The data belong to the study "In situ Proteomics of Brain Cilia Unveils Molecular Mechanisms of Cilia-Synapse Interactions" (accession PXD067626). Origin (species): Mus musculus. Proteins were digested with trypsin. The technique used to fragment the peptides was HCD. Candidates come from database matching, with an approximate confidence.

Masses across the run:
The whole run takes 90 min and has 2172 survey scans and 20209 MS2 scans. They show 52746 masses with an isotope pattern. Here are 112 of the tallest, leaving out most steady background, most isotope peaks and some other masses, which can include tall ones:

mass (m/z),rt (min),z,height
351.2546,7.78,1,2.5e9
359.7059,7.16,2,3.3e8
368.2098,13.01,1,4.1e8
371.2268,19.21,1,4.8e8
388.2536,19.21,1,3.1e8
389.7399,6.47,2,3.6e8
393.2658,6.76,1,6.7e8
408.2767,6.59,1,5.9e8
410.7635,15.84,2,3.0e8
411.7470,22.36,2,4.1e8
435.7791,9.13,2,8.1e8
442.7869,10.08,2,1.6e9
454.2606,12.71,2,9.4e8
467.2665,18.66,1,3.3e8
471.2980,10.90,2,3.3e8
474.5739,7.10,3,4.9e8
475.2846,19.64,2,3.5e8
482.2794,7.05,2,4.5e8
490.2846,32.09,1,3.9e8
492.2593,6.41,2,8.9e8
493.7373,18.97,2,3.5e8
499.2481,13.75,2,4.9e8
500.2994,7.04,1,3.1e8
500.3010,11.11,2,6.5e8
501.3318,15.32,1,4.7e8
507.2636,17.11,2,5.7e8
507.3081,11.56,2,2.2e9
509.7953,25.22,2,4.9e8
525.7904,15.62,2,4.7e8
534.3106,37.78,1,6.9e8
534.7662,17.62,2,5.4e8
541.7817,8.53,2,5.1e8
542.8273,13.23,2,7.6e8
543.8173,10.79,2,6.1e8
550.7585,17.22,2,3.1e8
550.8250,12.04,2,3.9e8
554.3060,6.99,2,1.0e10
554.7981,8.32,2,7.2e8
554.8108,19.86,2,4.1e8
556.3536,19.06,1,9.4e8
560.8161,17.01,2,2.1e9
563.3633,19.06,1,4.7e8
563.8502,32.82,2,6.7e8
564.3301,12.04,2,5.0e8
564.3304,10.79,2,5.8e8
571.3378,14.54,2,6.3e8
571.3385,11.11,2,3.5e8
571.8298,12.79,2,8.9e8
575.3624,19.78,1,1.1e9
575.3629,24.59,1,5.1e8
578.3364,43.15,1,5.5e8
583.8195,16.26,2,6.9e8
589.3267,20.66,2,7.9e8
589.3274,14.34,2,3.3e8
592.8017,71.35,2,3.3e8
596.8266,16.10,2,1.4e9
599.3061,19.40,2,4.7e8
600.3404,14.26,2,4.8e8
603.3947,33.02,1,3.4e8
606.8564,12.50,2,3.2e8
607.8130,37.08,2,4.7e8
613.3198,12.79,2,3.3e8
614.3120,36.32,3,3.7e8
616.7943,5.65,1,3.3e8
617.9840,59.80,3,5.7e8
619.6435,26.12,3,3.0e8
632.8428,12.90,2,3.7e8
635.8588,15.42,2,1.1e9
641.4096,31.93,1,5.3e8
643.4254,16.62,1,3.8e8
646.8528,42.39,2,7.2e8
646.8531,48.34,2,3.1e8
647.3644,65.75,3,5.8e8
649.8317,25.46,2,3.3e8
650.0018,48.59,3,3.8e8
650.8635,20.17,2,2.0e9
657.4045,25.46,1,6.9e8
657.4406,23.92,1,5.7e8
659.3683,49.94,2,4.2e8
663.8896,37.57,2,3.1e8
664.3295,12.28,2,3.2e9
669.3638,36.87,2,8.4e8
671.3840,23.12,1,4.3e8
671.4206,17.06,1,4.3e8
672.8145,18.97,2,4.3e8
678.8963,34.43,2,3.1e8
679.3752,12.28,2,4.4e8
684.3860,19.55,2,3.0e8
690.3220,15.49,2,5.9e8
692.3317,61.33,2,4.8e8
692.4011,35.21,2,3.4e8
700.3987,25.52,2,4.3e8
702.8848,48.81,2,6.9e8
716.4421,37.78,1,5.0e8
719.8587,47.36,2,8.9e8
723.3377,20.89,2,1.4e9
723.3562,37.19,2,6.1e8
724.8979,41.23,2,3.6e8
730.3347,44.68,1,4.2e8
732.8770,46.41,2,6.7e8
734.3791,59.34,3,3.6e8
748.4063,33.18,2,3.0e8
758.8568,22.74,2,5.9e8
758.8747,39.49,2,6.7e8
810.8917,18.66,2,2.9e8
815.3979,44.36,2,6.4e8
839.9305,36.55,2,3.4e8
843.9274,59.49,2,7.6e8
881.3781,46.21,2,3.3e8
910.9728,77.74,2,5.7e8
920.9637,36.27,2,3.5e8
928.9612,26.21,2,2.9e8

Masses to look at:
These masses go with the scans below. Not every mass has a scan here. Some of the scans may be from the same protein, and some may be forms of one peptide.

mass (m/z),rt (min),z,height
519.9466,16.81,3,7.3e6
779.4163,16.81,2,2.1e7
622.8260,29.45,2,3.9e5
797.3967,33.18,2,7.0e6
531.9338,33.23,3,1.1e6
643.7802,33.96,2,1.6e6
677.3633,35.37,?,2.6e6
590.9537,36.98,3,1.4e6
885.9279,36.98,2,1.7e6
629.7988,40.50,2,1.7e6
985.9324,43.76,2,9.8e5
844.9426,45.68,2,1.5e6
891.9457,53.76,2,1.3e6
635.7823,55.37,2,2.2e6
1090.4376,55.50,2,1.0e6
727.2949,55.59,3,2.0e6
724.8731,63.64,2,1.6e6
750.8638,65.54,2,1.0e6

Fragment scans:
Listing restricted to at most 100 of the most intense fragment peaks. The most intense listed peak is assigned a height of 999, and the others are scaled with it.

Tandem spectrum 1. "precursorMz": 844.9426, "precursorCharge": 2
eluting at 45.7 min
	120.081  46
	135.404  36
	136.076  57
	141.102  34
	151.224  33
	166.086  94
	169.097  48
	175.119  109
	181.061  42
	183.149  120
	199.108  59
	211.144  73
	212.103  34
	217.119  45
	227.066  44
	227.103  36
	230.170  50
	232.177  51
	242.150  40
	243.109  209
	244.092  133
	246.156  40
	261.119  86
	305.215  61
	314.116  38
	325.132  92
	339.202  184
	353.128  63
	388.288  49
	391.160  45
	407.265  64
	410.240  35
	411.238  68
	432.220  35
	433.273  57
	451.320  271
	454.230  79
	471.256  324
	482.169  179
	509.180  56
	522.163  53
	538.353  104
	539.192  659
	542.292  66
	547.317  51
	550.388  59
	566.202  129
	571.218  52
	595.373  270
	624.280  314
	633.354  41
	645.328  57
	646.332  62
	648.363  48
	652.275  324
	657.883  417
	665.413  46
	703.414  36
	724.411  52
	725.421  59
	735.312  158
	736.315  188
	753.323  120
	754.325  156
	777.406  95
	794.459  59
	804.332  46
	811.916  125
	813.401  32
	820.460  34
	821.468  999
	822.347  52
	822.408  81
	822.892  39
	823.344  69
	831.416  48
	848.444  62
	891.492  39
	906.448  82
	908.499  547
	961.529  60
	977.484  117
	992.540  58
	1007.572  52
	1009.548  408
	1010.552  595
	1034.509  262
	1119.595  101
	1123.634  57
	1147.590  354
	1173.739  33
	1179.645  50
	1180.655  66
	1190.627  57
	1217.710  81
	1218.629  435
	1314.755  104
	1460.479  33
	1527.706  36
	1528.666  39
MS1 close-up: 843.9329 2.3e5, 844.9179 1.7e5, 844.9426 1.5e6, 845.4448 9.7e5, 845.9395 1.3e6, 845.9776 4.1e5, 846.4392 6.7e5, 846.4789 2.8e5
Matches:
- [TMTpro]-QNTEEAGLAPLQN, probability 99%
Peak labels: 1218.629 b9, 1147.590 b8, 471.256 y4, 1034.509 b7, 243.109 y2-H2O, 244.092 y2-NH3, 977.484 b6, 1119.595 a8, 777.406 b4, 261.119 y2, 906.448 b5, 454.230 y4-NH3, 542.292 y5, 305.215 whole tag, 1190.627 a9, 433.273 b1, 547.317 b2, 648.363 b3

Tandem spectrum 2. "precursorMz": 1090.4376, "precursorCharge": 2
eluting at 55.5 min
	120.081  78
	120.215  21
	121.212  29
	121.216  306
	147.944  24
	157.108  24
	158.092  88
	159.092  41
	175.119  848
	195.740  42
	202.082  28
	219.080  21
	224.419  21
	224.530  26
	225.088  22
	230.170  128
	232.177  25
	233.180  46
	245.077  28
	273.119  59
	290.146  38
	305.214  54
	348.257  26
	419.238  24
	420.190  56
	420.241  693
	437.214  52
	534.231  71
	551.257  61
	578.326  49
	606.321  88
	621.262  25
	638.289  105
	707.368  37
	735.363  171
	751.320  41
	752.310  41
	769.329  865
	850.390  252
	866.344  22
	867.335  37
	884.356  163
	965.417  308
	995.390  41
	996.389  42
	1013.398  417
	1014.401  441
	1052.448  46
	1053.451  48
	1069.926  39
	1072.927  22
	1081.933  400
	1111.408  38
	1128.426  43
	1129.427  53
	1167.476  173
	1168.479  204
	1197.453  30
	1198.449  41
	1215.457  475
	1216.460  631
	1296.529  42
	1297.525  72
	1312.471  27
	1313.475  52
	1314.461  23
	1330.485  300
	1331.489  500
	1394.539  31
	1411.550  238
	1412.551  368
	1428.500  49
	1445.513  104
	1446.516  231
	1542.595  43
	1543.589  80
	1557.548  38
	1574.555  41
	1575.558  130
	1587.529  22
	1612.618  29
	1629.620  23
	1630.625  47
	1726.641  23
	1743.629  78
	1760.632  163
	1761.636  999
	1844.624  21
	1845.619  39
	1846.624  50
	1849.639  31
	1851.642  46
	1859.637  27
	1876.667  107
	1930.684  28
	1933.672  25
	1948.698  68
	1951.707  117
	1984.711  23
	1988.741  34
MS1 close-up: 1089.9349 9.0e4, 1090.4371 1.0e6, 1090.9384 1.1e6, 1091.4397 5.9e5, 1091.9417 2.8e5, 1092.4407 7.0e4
Matches:
- [TMTpro]-DWEDDSDEDMSNFDR, probability 99%
Peak labels: 769.329 y6, 175.119 y1, 420.241 b1, 1216.460 y10 13C, 1215.457 y10, 1014.401 y8 13C, 1013.398 y8, 1081.933 p-NH3^2+, 1412.551 b9 13C, 965.417 b5, 1330.485 y11, 850.390 b4, 1411.550 b9, 1168.479 b7 13C, 1167.476 b7, 735.363 b3, 1760.632 y14, 884.356 y7, 638.289 y5, 1445.513 y12, 606.321 b2, 158.092 y1-NH3, 1543.589 b10 13C, 120.081 immonium F, 534.231 y4-NH3, 551.257 y4, 273.119 y2-NH3, 420.190 y3-NH3, 305.214 whole tag, 1129.427 y9 13C, 437.214 y3, 578.326 a2, 1053.451 b6 13C, 1052.448 b6, 1128.426 y9, 1542.595 b10, 1296.529 b8, 996.389 y8-H2O 13C, 159.092 immonium W, 751.320 y6-H2O, 1574.555 y13, 995.390 y8-H2O, 1198.449 y10-H2O 13C, 752.310 y6-NH3, 1111.408 y9-NH3, 290.146 y2, 707.368 a3, 867.335 y7-NH3, 1988.741 b14-NH3, 1197.453 y10-H2O, 245.077 int ED, 202.082 int SN, 1312.471 y11-H2O, 621.262 y5-NH3, 157.108 y1-H2O, 1726.641 b12-NH3, 1629.620 b11, 866.344 y7-H2O, 219.080 int MS

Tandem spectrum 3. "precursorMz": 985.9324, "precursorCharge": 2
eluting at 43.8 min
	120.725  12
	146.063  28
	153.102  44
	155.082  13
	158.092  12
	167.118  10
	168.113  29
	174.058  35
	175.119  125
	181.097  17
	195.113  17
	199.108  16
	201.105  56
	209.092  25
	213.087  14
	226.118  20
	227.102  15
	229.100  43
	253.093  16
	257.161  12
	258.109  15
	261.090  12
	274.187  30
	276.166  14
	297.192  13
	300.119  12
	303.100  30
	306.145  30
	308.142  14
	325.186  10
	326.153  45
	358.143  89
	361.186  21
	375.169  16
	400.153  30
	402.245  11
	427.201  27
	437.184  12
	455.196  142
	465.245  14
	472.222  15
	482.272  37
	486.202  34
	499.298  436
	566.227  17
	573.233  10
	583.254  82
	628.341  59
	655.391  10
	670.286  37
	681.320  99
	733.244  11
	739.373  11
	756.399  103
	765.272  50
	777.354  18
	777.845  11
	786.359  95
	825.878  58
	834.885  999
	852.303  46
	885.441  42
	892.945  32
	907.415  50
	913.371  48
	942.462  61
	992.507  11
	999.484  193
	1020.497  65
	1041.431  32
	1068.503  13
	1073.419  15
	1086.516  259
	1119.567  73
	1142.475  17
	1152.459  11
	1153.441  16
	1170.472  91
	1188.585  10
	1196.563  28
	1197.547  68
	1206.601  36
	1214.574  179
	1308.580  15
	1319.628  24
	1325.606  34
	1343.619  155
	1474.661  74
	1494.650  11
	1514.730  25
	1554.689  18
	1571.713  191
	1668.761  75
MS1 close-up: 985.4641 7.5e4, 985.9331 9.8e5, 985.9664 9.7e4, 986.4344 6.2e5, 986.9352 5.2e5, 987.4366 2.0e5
Matches:
- [Acetyl]-MEPPMEQSGGEQEPGAVR, probability 99%
Peak labels: 834.885 y16^2+, 499.298 y5, 1086.516 y11, 999.484 y10, 1571.713 y15, 1214.574 y12, 1343.619 y13, 455.196 int EPPM, 175.119 y1, 756.399 y7, 786.359 y15^2+, 358.143 int PME, 583.254 int PPMEQ, 1668.761 y16, 1474.661 y14, 1197.547 y12-NH3, 942.462 y9, 628.341 y6, 825.878 y16-H2O^2+, 201.105 int PM-CO, 326.153 int PPM, 229.100 int PM, 885.441 y8, 670.286 int PPMEQS, 482.272 y5-NH3, 174.058 b1, 486.202 int PMEQ, 1325.606 y13-H2O, 400.153 b3, 303.100 b2, 274.187 y2, 1196.563 y12-H2O, 146.063 a1, 209.092 int EP-H2O, 226.118 int PGA, 777.354 y15-H2O^2+, 1554.689 y15-NH3, 195.113 int PP, 199.108 int EP-CO, 227.102 int EP, 258.109 int EQ, 1068.503 y11-H2O, 155.082 int PG, 257.161 y2-NH3, 261.090 int ME, 158.092 y1-NH3, 739.373 y7-NH3, 777.845 y15-NH3^2+, 402.245 y4, 573.233 int PMEQS, 167.118 int PP-CO, 325.186 int PGAV

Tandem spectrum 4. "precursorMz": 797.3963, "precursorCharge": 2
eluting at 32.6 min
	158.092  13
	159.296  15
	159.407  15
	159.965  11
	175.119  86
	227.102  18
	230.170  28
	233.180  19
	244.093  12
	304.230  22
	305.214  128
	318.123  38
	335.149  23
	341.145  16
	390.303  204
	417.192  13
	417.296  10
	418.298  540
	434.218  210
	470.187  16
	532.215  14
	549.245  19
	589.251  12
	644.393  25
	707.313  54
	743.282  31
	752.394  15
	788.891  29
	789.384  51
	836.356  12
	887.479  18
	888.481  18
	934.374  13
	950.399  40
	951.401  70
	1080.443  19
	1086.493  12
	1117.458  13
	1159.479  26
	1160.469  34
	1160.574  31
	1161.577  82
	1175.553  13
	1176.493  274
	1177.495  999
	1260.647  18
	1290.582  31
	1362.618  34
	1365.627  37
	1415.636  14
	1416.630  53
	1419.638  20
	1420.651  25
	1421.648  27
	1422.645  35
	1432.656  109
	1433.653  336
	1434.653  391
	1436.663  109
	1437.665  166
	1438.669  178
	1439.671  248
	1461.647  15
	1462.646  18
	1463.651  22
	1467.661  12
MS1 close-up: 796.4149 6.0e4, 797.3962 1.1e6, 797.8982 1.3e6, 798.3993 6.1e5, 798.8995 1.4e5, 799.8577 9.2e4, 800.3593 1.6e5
Matches:
- [TMTpro]-IPENESADVC[Carbamidomethyl]R, probability 99%
Peak labels: 418.298 b1, 1176.493 y10, 434.218 y3, 390.303 a1, 305.214 whole tag, 175.119 y1, 707.313 y6, 950.399 y8, 318.123 y2-NH3, 1160.574 b8, 644.393 b3, 335.149 y2, 549.245 y4, 888.481 b5 13C, 887.479 b5, 341.145 int PEN, 470.187 int PENE, 532.215 y4-NH3, 417.192 y3-NH3, 158.092 y1-NH3, 836.356 y7

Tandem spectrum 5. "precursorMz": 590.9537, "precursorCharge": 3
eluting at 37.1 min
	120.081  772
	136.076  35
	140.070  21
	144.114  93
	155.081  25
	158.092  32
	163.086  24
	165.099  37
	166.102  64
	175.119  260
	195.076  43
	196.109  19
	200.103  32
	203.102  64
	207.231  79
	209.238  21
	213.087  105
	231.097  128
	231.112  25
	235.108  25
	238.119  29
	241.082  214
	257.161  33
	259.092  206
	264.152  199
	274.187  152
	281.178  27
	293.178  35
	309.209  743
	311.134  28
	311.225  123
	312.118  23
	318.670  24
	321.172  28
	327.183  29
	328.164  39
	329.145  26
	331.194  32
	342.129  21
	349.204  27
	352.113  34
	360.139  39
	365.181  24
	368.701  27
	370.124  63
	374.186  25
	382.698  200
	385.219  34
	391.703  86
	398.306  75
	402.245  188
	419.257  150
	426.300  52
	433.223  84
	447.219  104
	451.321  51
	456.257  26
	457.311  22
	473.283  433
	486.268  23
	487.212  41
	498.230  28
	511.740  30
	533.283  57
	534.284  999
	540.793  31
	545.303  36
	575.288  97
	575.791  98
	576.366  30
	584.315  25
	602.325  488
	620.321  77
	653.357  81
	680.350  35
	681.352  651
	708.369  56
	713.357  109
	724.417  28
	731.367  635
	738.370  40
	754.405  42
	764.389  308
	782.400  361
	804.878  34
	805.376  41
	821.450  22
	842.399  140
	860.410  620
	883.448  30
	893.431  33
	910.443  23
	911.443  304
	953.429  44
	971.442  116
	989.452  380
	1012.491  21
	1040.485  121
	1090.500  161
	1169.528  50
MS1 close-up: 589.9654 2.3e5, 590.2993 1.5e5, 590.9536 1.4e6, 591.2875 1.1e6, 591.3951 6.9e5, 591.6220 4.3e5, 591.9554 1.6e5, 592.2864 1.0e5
Matches:
- [TMTpro]-NDFTEEEEAQVR, probability 99%
Peak labels: 534.284 b2, 120.081 immonium F, 681.352 b3, 731.367 y6, 860.410 y7, 602.325 y5, 473.283 y4, 989.452 y8, 782.400 b4, 764.389 b4-H2O, 911.443 b5, 175.119 y1, 241.082 int EE-H2O, 259.092 int EE, 402.245 y3, 1090.500 y9, 274.187 y2, 419.257 b1, 842.399 y7-H2O, 231.097 int TE, 1040.485 b6, 971.442 y8-H2O, 713.357 y6-H2O, 213.087 int TE-H2O, 653.357 a3, 203.102 int TE-CO, 1169.528 b7, 754.405 a4, 360.139 int TEE, 385.219 y3-NH3, 257.161 y2-NH3, 893.431 b5-H2O, 200.103 int AQ, 158.092 y1-NH3, 883.448 a5, 311.134 int EAQ-H2O, 456.257 y4-NH3, 329.145 int EAQ, 584.315 y5-H2O, 342.129 int TEE-H2O, 1012.491 a6

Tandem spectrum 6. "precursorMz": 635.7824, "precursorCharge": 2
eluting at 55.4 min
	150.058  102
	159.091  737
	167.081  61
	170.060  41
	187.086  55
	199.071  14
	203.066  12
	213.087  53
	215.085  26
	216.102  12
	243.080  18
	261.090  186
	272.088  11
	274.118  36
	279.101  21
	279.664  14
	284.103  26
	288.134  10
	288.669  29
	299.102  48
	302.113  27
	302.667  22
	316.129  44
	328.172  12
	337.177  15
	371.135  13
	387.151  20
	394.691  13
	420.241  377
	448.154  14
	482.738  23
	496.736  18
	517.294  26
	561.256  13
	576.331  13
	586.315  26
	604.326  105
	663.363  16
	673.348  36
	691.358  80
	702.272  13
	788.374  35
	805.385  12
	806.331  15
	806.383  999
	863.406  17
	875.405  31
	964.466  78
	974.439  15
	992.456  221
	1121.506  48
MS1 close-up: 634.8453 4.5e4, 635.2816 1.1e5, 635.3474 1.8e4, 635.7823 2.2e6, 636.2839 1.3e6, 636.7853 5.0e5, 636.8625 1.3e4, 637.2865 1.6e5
Matches:
- [TMTpro]-DPSSDWEM, probability 99%
Peak labels: 806.383 b5, 159.091 immonium W, 420.241 b1, 992.456 b6, 261.090 y2-H2O, 604.326 b3, 150.058 y1, 691.358 b4, 964.466 a6, 1121.506 b7, 316.129 int WE, 673.348 b4-H2O, 274.118 int DW-CO, 788.374 b5-H2O, 302.113 int DW, 586.315 b3-H2O, 517.294 b2, 279.101 y2, 387.151 int PSSD, 663.363 a4, 702.272 int PSSDWE, 576.331 a3, 203.066 int SD, 288.134 int WE-CO

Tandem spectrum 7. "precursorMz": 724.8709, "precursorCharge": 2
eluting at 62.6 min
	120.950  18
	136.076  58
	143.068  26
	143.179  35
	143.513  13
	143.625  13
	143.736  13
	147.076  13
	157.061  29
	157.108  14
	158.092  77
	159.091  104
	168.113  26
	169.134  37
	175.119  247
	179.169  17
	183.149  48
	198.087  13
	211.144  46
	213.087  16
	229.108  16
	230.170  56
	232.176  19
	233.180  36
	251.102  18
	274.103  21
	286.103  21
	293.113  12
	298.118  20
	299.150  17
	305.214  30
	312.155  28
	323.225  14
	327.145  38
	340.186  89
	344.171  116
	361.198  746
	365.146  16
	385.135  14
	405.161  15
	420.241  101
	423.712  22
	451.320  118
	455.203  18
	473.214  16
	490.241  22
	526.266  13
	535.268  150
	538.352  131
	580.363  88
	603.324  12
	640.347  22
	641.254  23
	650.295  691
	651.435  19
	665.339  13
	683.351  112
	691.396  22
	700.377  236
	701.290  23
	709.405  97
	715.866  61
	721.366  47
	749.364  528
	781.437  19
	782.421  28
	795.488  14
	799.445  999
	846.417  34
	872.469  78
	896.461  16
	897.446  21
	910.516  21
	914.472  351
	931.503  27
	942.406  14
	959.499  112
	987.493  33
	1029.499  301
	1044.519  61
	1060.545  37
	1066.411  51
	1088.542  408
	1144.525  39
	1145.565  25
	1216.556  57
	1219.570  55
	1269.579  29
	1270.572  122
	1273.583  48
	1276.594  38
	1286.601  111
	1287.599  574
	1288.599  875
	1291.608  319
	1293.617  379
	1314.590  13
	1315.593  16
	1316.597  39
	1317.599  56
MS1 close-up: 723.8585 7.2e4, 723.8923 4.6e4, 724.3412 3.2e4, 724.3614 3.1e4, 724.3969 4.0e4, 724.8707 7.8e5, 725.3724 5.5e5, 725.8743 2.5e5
Matches:
- [TMTpro]-DDDVPLEWR, probability 99%
Peak labels: 799.445 y6, 361.198 y2, 650.295 b3, 749.364 b4, 1088.542 b7, 914.472 y7, 1029.499 y8, 175.119 y1, 700.377 y5, 535.268 b2, 344.171 y2-NH3, 683.351 y5-NH3, 959.499 b6, 159.091 immonium W, 420.241 b1, 340.186 int PLE, 158.092 y1-NH3, 715.866 p-H2O^2+, 183.149 int PL-CO, 721.366 a4, 211.144 int PL, 1060.545 a7, 846.417 b5, 305.214 whole tag, 782.421 y6-NH3, 312.155 int DVP, 931.503 a6, 490.241 y3, 897.446 y7-NH3, 781.437 y6-H2O, 896.461 y7-H2O, 473.214 y3-NH3, 157.108 y1-H2O, 526.266 int PLEW, 603.324 y4

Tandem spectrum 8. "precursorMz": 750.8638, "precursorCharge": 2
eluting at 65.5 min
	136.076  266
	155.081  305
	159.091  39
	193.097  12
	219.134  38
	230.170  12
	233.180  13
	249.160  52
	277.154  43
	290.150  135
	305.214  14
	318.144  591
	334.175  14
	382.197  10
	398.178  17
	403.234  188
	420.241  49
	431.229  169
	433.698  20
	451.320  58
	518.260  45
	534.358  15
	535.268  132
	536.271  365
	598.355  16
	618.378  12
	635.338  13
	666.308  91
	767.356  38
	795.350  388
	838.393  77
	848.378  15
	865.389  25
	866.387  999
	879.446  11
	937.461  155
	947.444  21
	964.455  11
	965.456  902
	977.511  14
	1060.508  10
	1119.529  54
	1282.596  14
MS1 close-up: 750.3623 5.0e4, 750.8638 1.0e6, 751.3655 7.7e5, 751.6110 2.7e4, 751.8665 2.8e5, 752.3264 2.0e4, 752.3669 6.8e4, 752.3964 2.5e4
Matches:
- [TMTpro]-DDMEAVPGYLS, probability 99%
Peak labels: 866.387 b5, 965.456 b6, 318.144 int PGY, 795.350 b4, 536.271 y5, 155.081 int PG, 136.076 immonium Y, 431.229 int PGYL, 937.461 a6, 535.268 b2, 666.308 b3, 838.393 a5, 1119.529 b8, 249.160 int YL-CO, 420.241 b1, 518.260 y5-H2O, 277.154 int YL, 767.356 a4, 219.134 y2, 947.444 b6-H2O, 848.378 b5-H2O, 305.214 whole tag, 334.175 int GYL, 1282.596 b9, 635.338 y6, 382.197 y3

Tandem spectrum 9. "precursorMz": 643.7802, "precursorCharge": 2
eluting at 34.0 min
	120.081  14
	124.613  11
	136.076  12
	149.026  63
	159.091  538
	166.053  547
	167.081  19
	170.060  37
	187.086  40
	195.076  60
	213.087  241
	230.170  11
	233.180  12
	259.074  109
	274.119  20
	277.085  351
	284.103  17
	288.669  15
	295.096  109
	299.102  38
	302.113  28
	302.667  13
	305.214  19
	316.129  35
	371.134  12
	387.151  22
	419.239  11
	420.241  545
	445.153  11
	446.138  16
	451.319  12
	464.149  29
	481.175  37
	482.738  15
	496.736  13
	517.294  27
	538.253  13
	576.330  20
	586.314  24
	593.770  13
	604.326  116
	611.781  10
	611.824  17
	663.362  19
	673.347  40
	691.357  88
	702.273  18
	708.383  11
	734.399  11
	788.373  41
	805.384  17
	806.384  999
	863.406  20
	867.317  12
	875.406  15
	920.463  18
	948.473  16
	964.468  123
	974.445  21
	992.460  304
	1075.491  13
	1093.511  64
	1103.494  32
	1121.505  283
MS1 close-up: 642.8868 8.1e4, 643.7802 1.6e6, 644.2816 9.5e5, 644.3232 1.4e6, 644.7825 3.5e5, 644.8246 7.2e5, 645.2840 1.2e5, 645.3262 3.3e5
Relative to scan 6, the neutral mass is about 16.00 Da heavier. Shared peaks include that scan's b1, b2, b3, b4, b5, b6 and b7. Moved by the same mass: scan 6's y1 to 166.053, y2 to 295.096.
Matches:
- [TMTpro]-DPSSDWEM[Oxidation], probability 99%
Peak labels: 806.384 b5, 166.053 y1, 420.241 b1, 159.091 immonium W, 277.085 y2-H2O, 992.460 b6, 1121.505 b7, 964.468 a6, 604.326 b3, 295.096 y2, 691.357 b4, 1093.511 a7, 788.373 b5-H2O, 673.347 b4-H2O, 481.175 y3, 316.129 int WE, 1103.494 b7-H2O, 302.113 int DW, 517.294 b2, 586.314 b3-H2O, 387.151 int PSSD, 974.445 b6-H2O, 274.119 int DW-CO, 576.330 a3, 305.214 whole tag, 663.362 a4, 702.273 int PSSDWE, 867.317 y7, 611.781 p-CH4SO^2+

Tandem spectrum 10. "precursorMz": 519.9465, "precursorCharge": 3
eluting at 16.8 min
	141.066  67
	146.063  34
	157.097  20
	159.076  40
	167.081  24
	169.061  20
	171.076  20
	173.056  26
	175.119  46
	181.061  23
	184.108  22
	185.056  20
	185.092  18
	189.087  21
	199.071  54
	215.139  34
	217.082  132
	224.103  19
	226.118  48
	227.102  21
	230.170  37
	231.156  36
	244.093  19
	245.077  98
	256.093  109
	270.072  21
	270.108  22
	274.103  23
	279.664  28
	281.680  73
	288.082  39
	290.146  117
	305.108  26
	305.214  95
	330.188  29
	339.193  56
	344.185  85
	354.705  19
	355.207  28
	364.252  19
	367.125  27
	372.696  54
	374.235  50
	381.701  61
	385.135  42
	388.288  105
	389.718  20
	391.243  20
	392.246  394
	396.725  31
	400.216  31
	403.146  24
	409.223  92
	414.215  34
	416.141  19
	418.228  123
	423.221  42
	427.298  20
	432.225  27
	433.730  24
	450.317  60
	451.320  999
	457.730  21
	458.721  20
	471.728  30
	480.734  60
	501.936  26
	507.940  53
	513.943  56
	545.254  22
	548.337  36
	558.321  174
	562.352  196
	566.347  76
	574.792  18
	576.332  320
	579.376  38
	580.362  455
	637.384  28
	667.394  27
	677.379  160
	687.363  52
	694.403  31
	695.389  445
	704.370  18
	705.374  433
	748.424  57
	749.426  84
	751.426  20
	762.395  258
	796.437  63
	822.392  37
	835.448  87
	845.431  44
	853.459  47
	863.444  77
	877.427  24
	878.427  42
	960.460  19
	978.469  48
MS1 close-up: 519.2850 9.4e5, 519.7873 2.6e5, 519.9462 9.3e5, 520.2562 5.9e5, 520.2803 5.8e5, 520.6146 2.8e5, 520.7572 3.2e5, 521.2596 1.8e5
Matches:
- [TMTpro]-SPSEGTDEK[TMTpro], probability 99%
Peak labels: 451.320 y1, 580.362 y2, 695.389 y3, 705.374 b4, 392.246 b1, 576.332 b3, 762.395 b5, 562.352 y2-H2O, 558.321 b3-H2O, 677.379 y3-H2O, 217.082 int SE, 418.228 y5-H2O^2+, 256.093 int SEG-H2O, 245.077 int DE, 305.214 whole tag, 835.448 y5-H2O, 863.444 b6, 281.680 y2-H2O^2+, 141.066 int GT-H2O, 796.437 y4, 339.193 y3-H2O^2+, 513.943 p-H2O^3+, 199.071 int SE-H2O, 687.363 b4-H2O, 978.469 b7, 853.459 y5, 845.431 b6-H2O, 159.076 int GT, 548.337 a3, 403.146 int EGTD, 167.081 int PS-H2O, 274.103 int SEG, 189.087 int SE-CO, 157.097 int PS-CO, 389.718 y4-H2O^2+, 960.460 b7-H2O, 364.252 a1, 185.092 int PS, 574.792 y8-H2O^2+

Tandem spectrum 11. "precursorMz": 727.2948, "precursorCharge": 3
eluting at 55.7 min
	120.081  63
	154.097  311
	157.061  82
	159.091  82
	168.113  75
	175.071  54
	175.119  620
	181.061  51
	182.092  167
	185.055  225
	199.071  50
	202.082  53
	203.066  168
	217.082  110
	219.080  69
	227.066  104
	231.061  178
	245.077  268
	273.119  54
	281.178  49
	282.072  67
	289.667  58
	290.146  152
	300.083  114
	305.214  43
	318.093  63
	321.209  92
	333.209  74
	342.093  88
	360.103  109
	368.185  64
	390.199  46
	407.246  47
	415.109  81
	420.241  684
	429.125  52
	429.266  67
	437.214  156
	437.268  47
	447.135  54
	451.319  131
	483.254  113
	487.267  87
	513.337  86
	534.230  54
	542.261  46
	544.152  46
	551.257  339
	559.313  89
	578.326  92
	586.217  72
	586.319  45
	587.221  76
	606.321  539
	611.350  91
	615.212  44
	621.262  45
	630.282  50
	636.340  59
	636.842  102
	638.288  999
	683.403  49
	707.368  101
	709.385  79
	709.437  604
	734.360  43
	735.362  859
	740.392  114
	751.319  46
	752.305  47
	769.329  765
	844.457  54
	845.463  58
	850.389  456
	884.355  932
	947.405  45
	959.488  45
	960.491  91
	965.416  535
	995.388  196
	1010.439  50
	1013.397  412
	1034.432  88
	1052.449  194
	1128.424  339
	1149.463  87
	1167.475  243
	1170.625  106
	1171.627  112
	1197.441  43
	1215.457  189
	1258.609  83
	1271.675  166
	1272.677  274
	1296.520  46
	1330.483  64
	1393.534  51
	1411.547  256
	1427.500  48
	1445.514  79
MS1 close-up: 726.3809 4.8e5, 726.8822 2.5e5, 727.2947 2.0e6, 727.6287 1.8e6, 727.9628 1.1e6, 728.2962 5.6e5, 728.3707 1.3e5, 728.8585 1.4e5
Same neutral mass as scan 2, in a different charge state and at about the same time. The peaks in common include that scan's y5, y6, y7, y8, y9, y10, y11 and y12.
Matches:
- [TMTpro]-DWEDDSDEDMSNFDR, probability 99%
Peak labels: 638.288 y5, 884.355 y7, 735.362 b3, 769.329 y6, 420.241 b1, 175.119 y1, 606.321 b2, 965.416 b5, 850.389 b4, 1013.397 y8, 1128.424 y9, 551.257 y4, 245.077 int ED, 1411.547 b9, 1167.475 b7, 185.055 int DS-H2O, 995.388 y8-H2O, 1052.449 b6, 1215.457 y10, 231.061 int DD, 203.066 int DS, 437.214 y3, 290.146 y2, 300.083 int DDS-H2O, 217.082 int ED-CO, 360.103 int EDD, 227.066 int ED-H2O, 707.368 a3, 578.326 a2, 1034.432 b6-H2O, 342.093 int EDD-H2O, 1149.463 b7-H2O, 159.091 immonium W, 1445.514 y12, 219.080 int MS, 1330.483 y11, 318.093 int DDS, 120.081 immonium F, 273.119 y2-NH3, 534.230 y4-NH3, 447.135 int EDDS, 175.071 int DS-CO, 202.082 int SN, 1393.534 b9-H2O, 1427.500 y12-H2O, 752.305 y6-NH3, 751.319 y6-H2O, 1296.520 b8, 621.262 y5-NH3, 947.405 b5-H2O, 305.214 whole tag, 1197.441 y10-H2O

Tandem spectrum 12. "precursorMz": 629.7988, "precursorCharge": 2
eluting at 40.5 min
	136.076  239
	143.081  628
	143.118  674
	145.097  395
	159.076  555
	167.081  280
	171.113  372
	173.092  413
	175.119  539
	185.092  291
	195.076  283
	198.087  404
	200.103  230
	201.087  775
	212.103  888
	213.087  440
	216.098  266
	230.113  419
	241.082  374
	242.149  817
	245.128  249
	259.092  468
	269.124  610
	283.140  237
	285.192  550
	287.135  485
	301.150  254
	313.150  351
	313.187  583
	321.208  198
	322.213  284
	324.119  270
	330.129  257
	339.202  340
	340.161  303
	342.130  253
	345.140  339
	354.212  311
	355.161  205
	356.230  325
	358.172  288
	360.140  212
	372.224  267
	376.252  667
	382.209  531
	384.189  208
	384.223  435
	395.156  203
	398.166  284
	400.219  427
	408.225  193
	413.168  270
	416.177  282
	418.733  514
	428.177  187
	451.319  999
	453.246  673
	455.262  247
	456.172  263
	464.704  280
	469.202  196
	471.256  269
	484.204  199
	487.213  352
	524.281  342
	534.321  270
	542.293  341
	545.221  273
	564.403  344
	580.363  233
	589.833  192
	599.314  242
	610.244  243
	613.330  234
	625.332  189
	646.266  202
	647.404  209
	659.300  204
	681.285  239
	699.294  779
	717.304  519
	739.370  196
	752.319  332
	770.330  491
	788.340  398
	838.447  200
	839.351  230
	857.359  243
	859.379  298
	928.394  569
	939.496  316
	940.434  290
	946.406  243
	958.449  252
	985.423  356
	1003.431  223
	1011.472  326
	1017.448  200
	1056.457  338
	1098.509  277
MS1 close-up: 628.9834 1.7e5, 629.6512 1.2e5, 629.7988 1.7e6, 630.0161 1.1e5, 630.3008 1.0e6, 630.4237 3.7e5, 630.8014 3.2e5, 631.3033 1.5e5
Matches: no confident match

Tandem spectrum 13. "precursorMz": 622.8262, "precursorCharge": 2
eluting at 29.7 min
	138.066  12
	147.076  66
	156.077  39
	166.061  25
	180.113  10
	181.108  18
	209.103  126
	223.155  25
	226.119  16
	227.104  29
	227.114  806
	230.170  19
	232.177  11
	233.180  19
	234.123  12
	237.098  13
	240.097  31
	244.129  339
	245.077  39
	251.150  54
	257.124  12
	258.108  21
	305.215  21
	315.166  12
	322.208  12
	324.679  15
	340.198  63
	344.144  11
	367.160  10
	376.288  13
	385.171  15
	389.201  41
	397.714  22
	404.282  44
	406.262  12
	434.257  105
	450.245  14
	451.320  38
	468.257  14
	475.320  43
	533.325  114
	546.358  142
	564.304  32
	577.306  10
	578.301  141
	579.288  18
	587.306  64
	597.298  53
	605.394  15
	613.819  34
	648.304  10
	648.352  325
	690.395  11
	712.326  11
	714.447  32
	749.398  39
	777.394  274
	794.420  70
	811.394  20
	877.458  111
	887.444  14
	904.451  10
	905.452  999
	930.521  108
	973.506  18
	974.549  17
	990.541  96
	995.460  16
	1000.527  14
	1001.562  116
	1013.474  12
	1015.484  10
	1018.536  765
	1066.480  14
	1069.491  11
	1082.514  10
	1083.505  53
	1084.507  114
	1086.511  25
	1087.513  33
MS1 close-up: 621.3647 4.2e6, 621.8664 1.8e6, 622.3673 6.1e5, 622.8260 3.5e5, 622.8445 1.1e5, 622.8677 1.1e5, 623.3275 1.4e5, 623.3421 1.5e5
Matches:
- [TMTpro]-EVDEQIHA, probability 99%
Peak labels: 905.452 b5, 227.114 y2, 1018.536 b6, 648.352 b3, 777.394 b4, 578.301 b7^2+, 209.103 y2-H2O, 533.325 b2, 877.458 a5, 434.257 b1, 990.541 a6, 340.198 y3, 251.150 int IH, 597.298 y5, 245.077 int DE, 749.398 a4, 613.819 p-H2O^2+, 240.097 int EQ-H2O, 223.155 int IH-CO, 258.108 int EQ, 305.215 whole tag, 811.394 y7, 579.288 y5-H2O, 226.119 y4-NH3^2+, 450.245 y4-H2O, 1000.527 b6-H2O, 468.257 y4, 887.444 b5-H2O, 406.262 a1, 712.326 y6, 344.144 int VDE

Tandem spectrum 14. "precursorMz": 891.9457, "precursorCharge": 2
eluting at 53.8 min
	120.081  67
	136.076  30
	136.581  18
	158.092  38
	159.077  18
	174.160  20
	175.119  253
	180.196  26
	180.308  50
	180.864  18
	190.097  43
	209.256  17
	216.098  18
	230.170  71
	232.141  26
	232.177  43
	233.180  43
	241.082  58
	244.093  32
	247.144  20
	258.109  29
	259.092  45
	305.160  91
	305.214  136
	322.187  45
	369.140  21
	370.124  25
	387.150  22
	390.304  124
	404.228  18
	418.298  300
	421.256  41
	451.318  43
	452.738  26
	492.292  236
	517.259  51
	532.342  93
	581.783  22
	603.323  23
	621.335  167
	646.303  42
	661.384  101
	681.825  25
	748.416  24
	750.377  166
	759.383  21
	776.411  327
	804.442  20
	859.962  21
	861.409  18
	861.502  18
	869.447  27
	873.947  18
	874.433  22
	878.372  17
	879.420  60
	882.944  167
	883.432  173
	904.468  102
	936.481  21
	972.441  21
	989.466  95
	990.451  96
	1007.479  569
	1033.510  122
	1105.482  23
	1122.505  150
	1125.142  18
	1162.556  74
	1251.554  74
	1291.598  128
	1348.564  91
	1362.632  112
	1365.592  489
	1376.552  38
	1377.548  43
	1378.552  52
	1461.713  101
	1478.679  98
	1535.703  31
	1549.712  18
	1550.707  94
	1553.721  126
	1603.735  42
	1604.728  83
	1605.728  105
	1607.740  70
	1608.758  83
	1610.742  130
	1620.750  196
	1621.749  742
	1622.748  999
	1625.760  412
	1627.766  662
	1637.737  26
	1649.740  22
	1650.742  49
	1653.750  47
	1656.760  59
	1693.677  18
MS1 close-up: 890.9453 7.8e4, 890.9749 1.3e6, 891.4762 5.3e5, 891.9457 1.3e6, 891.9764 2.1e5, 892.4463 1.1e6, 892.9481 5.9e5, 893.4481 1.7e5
Matches:
- [TMTpro]-INEDQEEEAVFR, probability 99%
Peak labels: 1007.479 y8, 1365.592 y11, 776.411 b4, 418.298 b1, 175.119 y1, 492.292 y4, 883.432 p-NH3^2+, 882.944 p-H2O^2+, 621.335 y5, 750.377 y6, 1122.505 y9, 305.214 whole tag, 1291.598 b8, 390.304 a1, 1033.510 b6, 1362.632 b9, 904.468 b5, 661.384 b3, 1461.713 b10, 990.451 y8-NH3, 989.466 y8-H2O, 532.342 b2, 1348.564 y11-NH3, 305.160 y2-NH3, 1608.758 b11, 1251.554 y10, 1162.556 b7, 120.081 immonium F, 879.420 y7, 241.082 int EE-H2O, 259.092 int EE, 322.187 y2, 421.256 y3, 158.092 y1-NH3, 244.093 int NE, 258.109 int QE, 748.416 a4, 603.323 y5-H2O, 1105.482 y9-NH3, 387.150 int QEE, 759.383 b4-NH3, 369.140 int QEE-H2O, 247.144 int VF, 216.098 int NE-CO, 861.409 y7-H2O, 404.228 y3-NH3

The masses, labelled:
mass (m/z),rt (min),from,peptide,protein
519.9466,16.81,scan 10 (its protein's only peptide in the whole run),[TMTpro]-SPSEGTDEK[TMTpro],Psd3 (rests on one peptide)
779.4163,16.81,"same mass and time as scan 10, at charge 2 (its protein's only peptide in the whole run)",[TMTpro]-SPSEGTDEK[TMTpro],Psd3 (rests on one peptide)
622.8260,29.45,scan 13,[TMTpro]-EVDEQIHA,Sgsm1
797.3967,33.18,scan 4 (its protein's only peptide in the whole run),[TMTpro]-IPENESADVC[Carbamidomethyl]R,Plxnc1 (rests on one peptide)
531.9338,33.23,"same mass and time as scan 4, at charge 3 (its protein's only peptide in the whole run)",[TMTpro]-IPENESADVC[Carbamidomethyl]R,Plxnc1 (rests on one peptide)
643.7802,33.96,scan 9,[TMTpro]-DPSSDWEM[Oxidation],Cdc16
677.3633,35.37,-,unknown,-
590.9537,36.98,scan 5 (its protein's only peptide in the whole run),[TMTpro]-NDFTEEEEAQVR,Skp1 (rests on one peptide)
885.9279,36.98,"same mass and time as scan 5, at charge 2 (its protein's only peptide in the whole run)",[TMTpro]-NDFTEEEEAQVR,Skp1 (rests on one peptide)
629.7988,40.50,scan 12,unknown,-
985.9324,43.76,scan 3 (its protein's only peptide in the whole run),[Acetyl]-MEPPMEQSGGEQEPGAVR,Fbxl15 (rests on one peptide)
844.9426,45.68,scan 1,[TMTpro]-QNTEEAGLAPLQN,Cdc16
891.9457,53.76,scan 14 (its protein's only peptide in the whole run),[TMTpro]-INEDQEEEAVFR,Engase (rests on one peptide)
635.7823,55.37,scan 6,[TMTpro]-DPSSDWEM,Cdc16
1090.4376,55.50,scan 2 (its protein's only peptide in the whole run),[TMTpro]-DWEDDSDEDMSNFDR,Ptges3 (rests on one peptide)
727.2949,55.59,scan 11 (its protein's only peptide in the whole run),[TMTpro]-DWEDDSDEDMSNFDR,Ptges3 (rests on one peptide)
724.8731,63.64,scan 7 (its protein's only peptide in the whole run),[TMTpro]-DDDVPLEWR,Papss2 (rests on one peptide)
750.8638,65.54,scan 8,[TMTpro]-DDMEAVPGYLS,Sgsm1

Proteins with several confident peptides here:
- Scans 1, 6 and 9: 2 peptides of Cell division cycle protein 16 homolog (Cdc16, Q8R349). These scans cover residues 116-123 and 573-585 of its 620 residues.
- Scans 8 and 13: 2 peptides of Small G protein signaling modulator 1 (Sgsm1, Q8BPQ7). These scans cover residues 269-279 and 590-597 of its 1093 residues.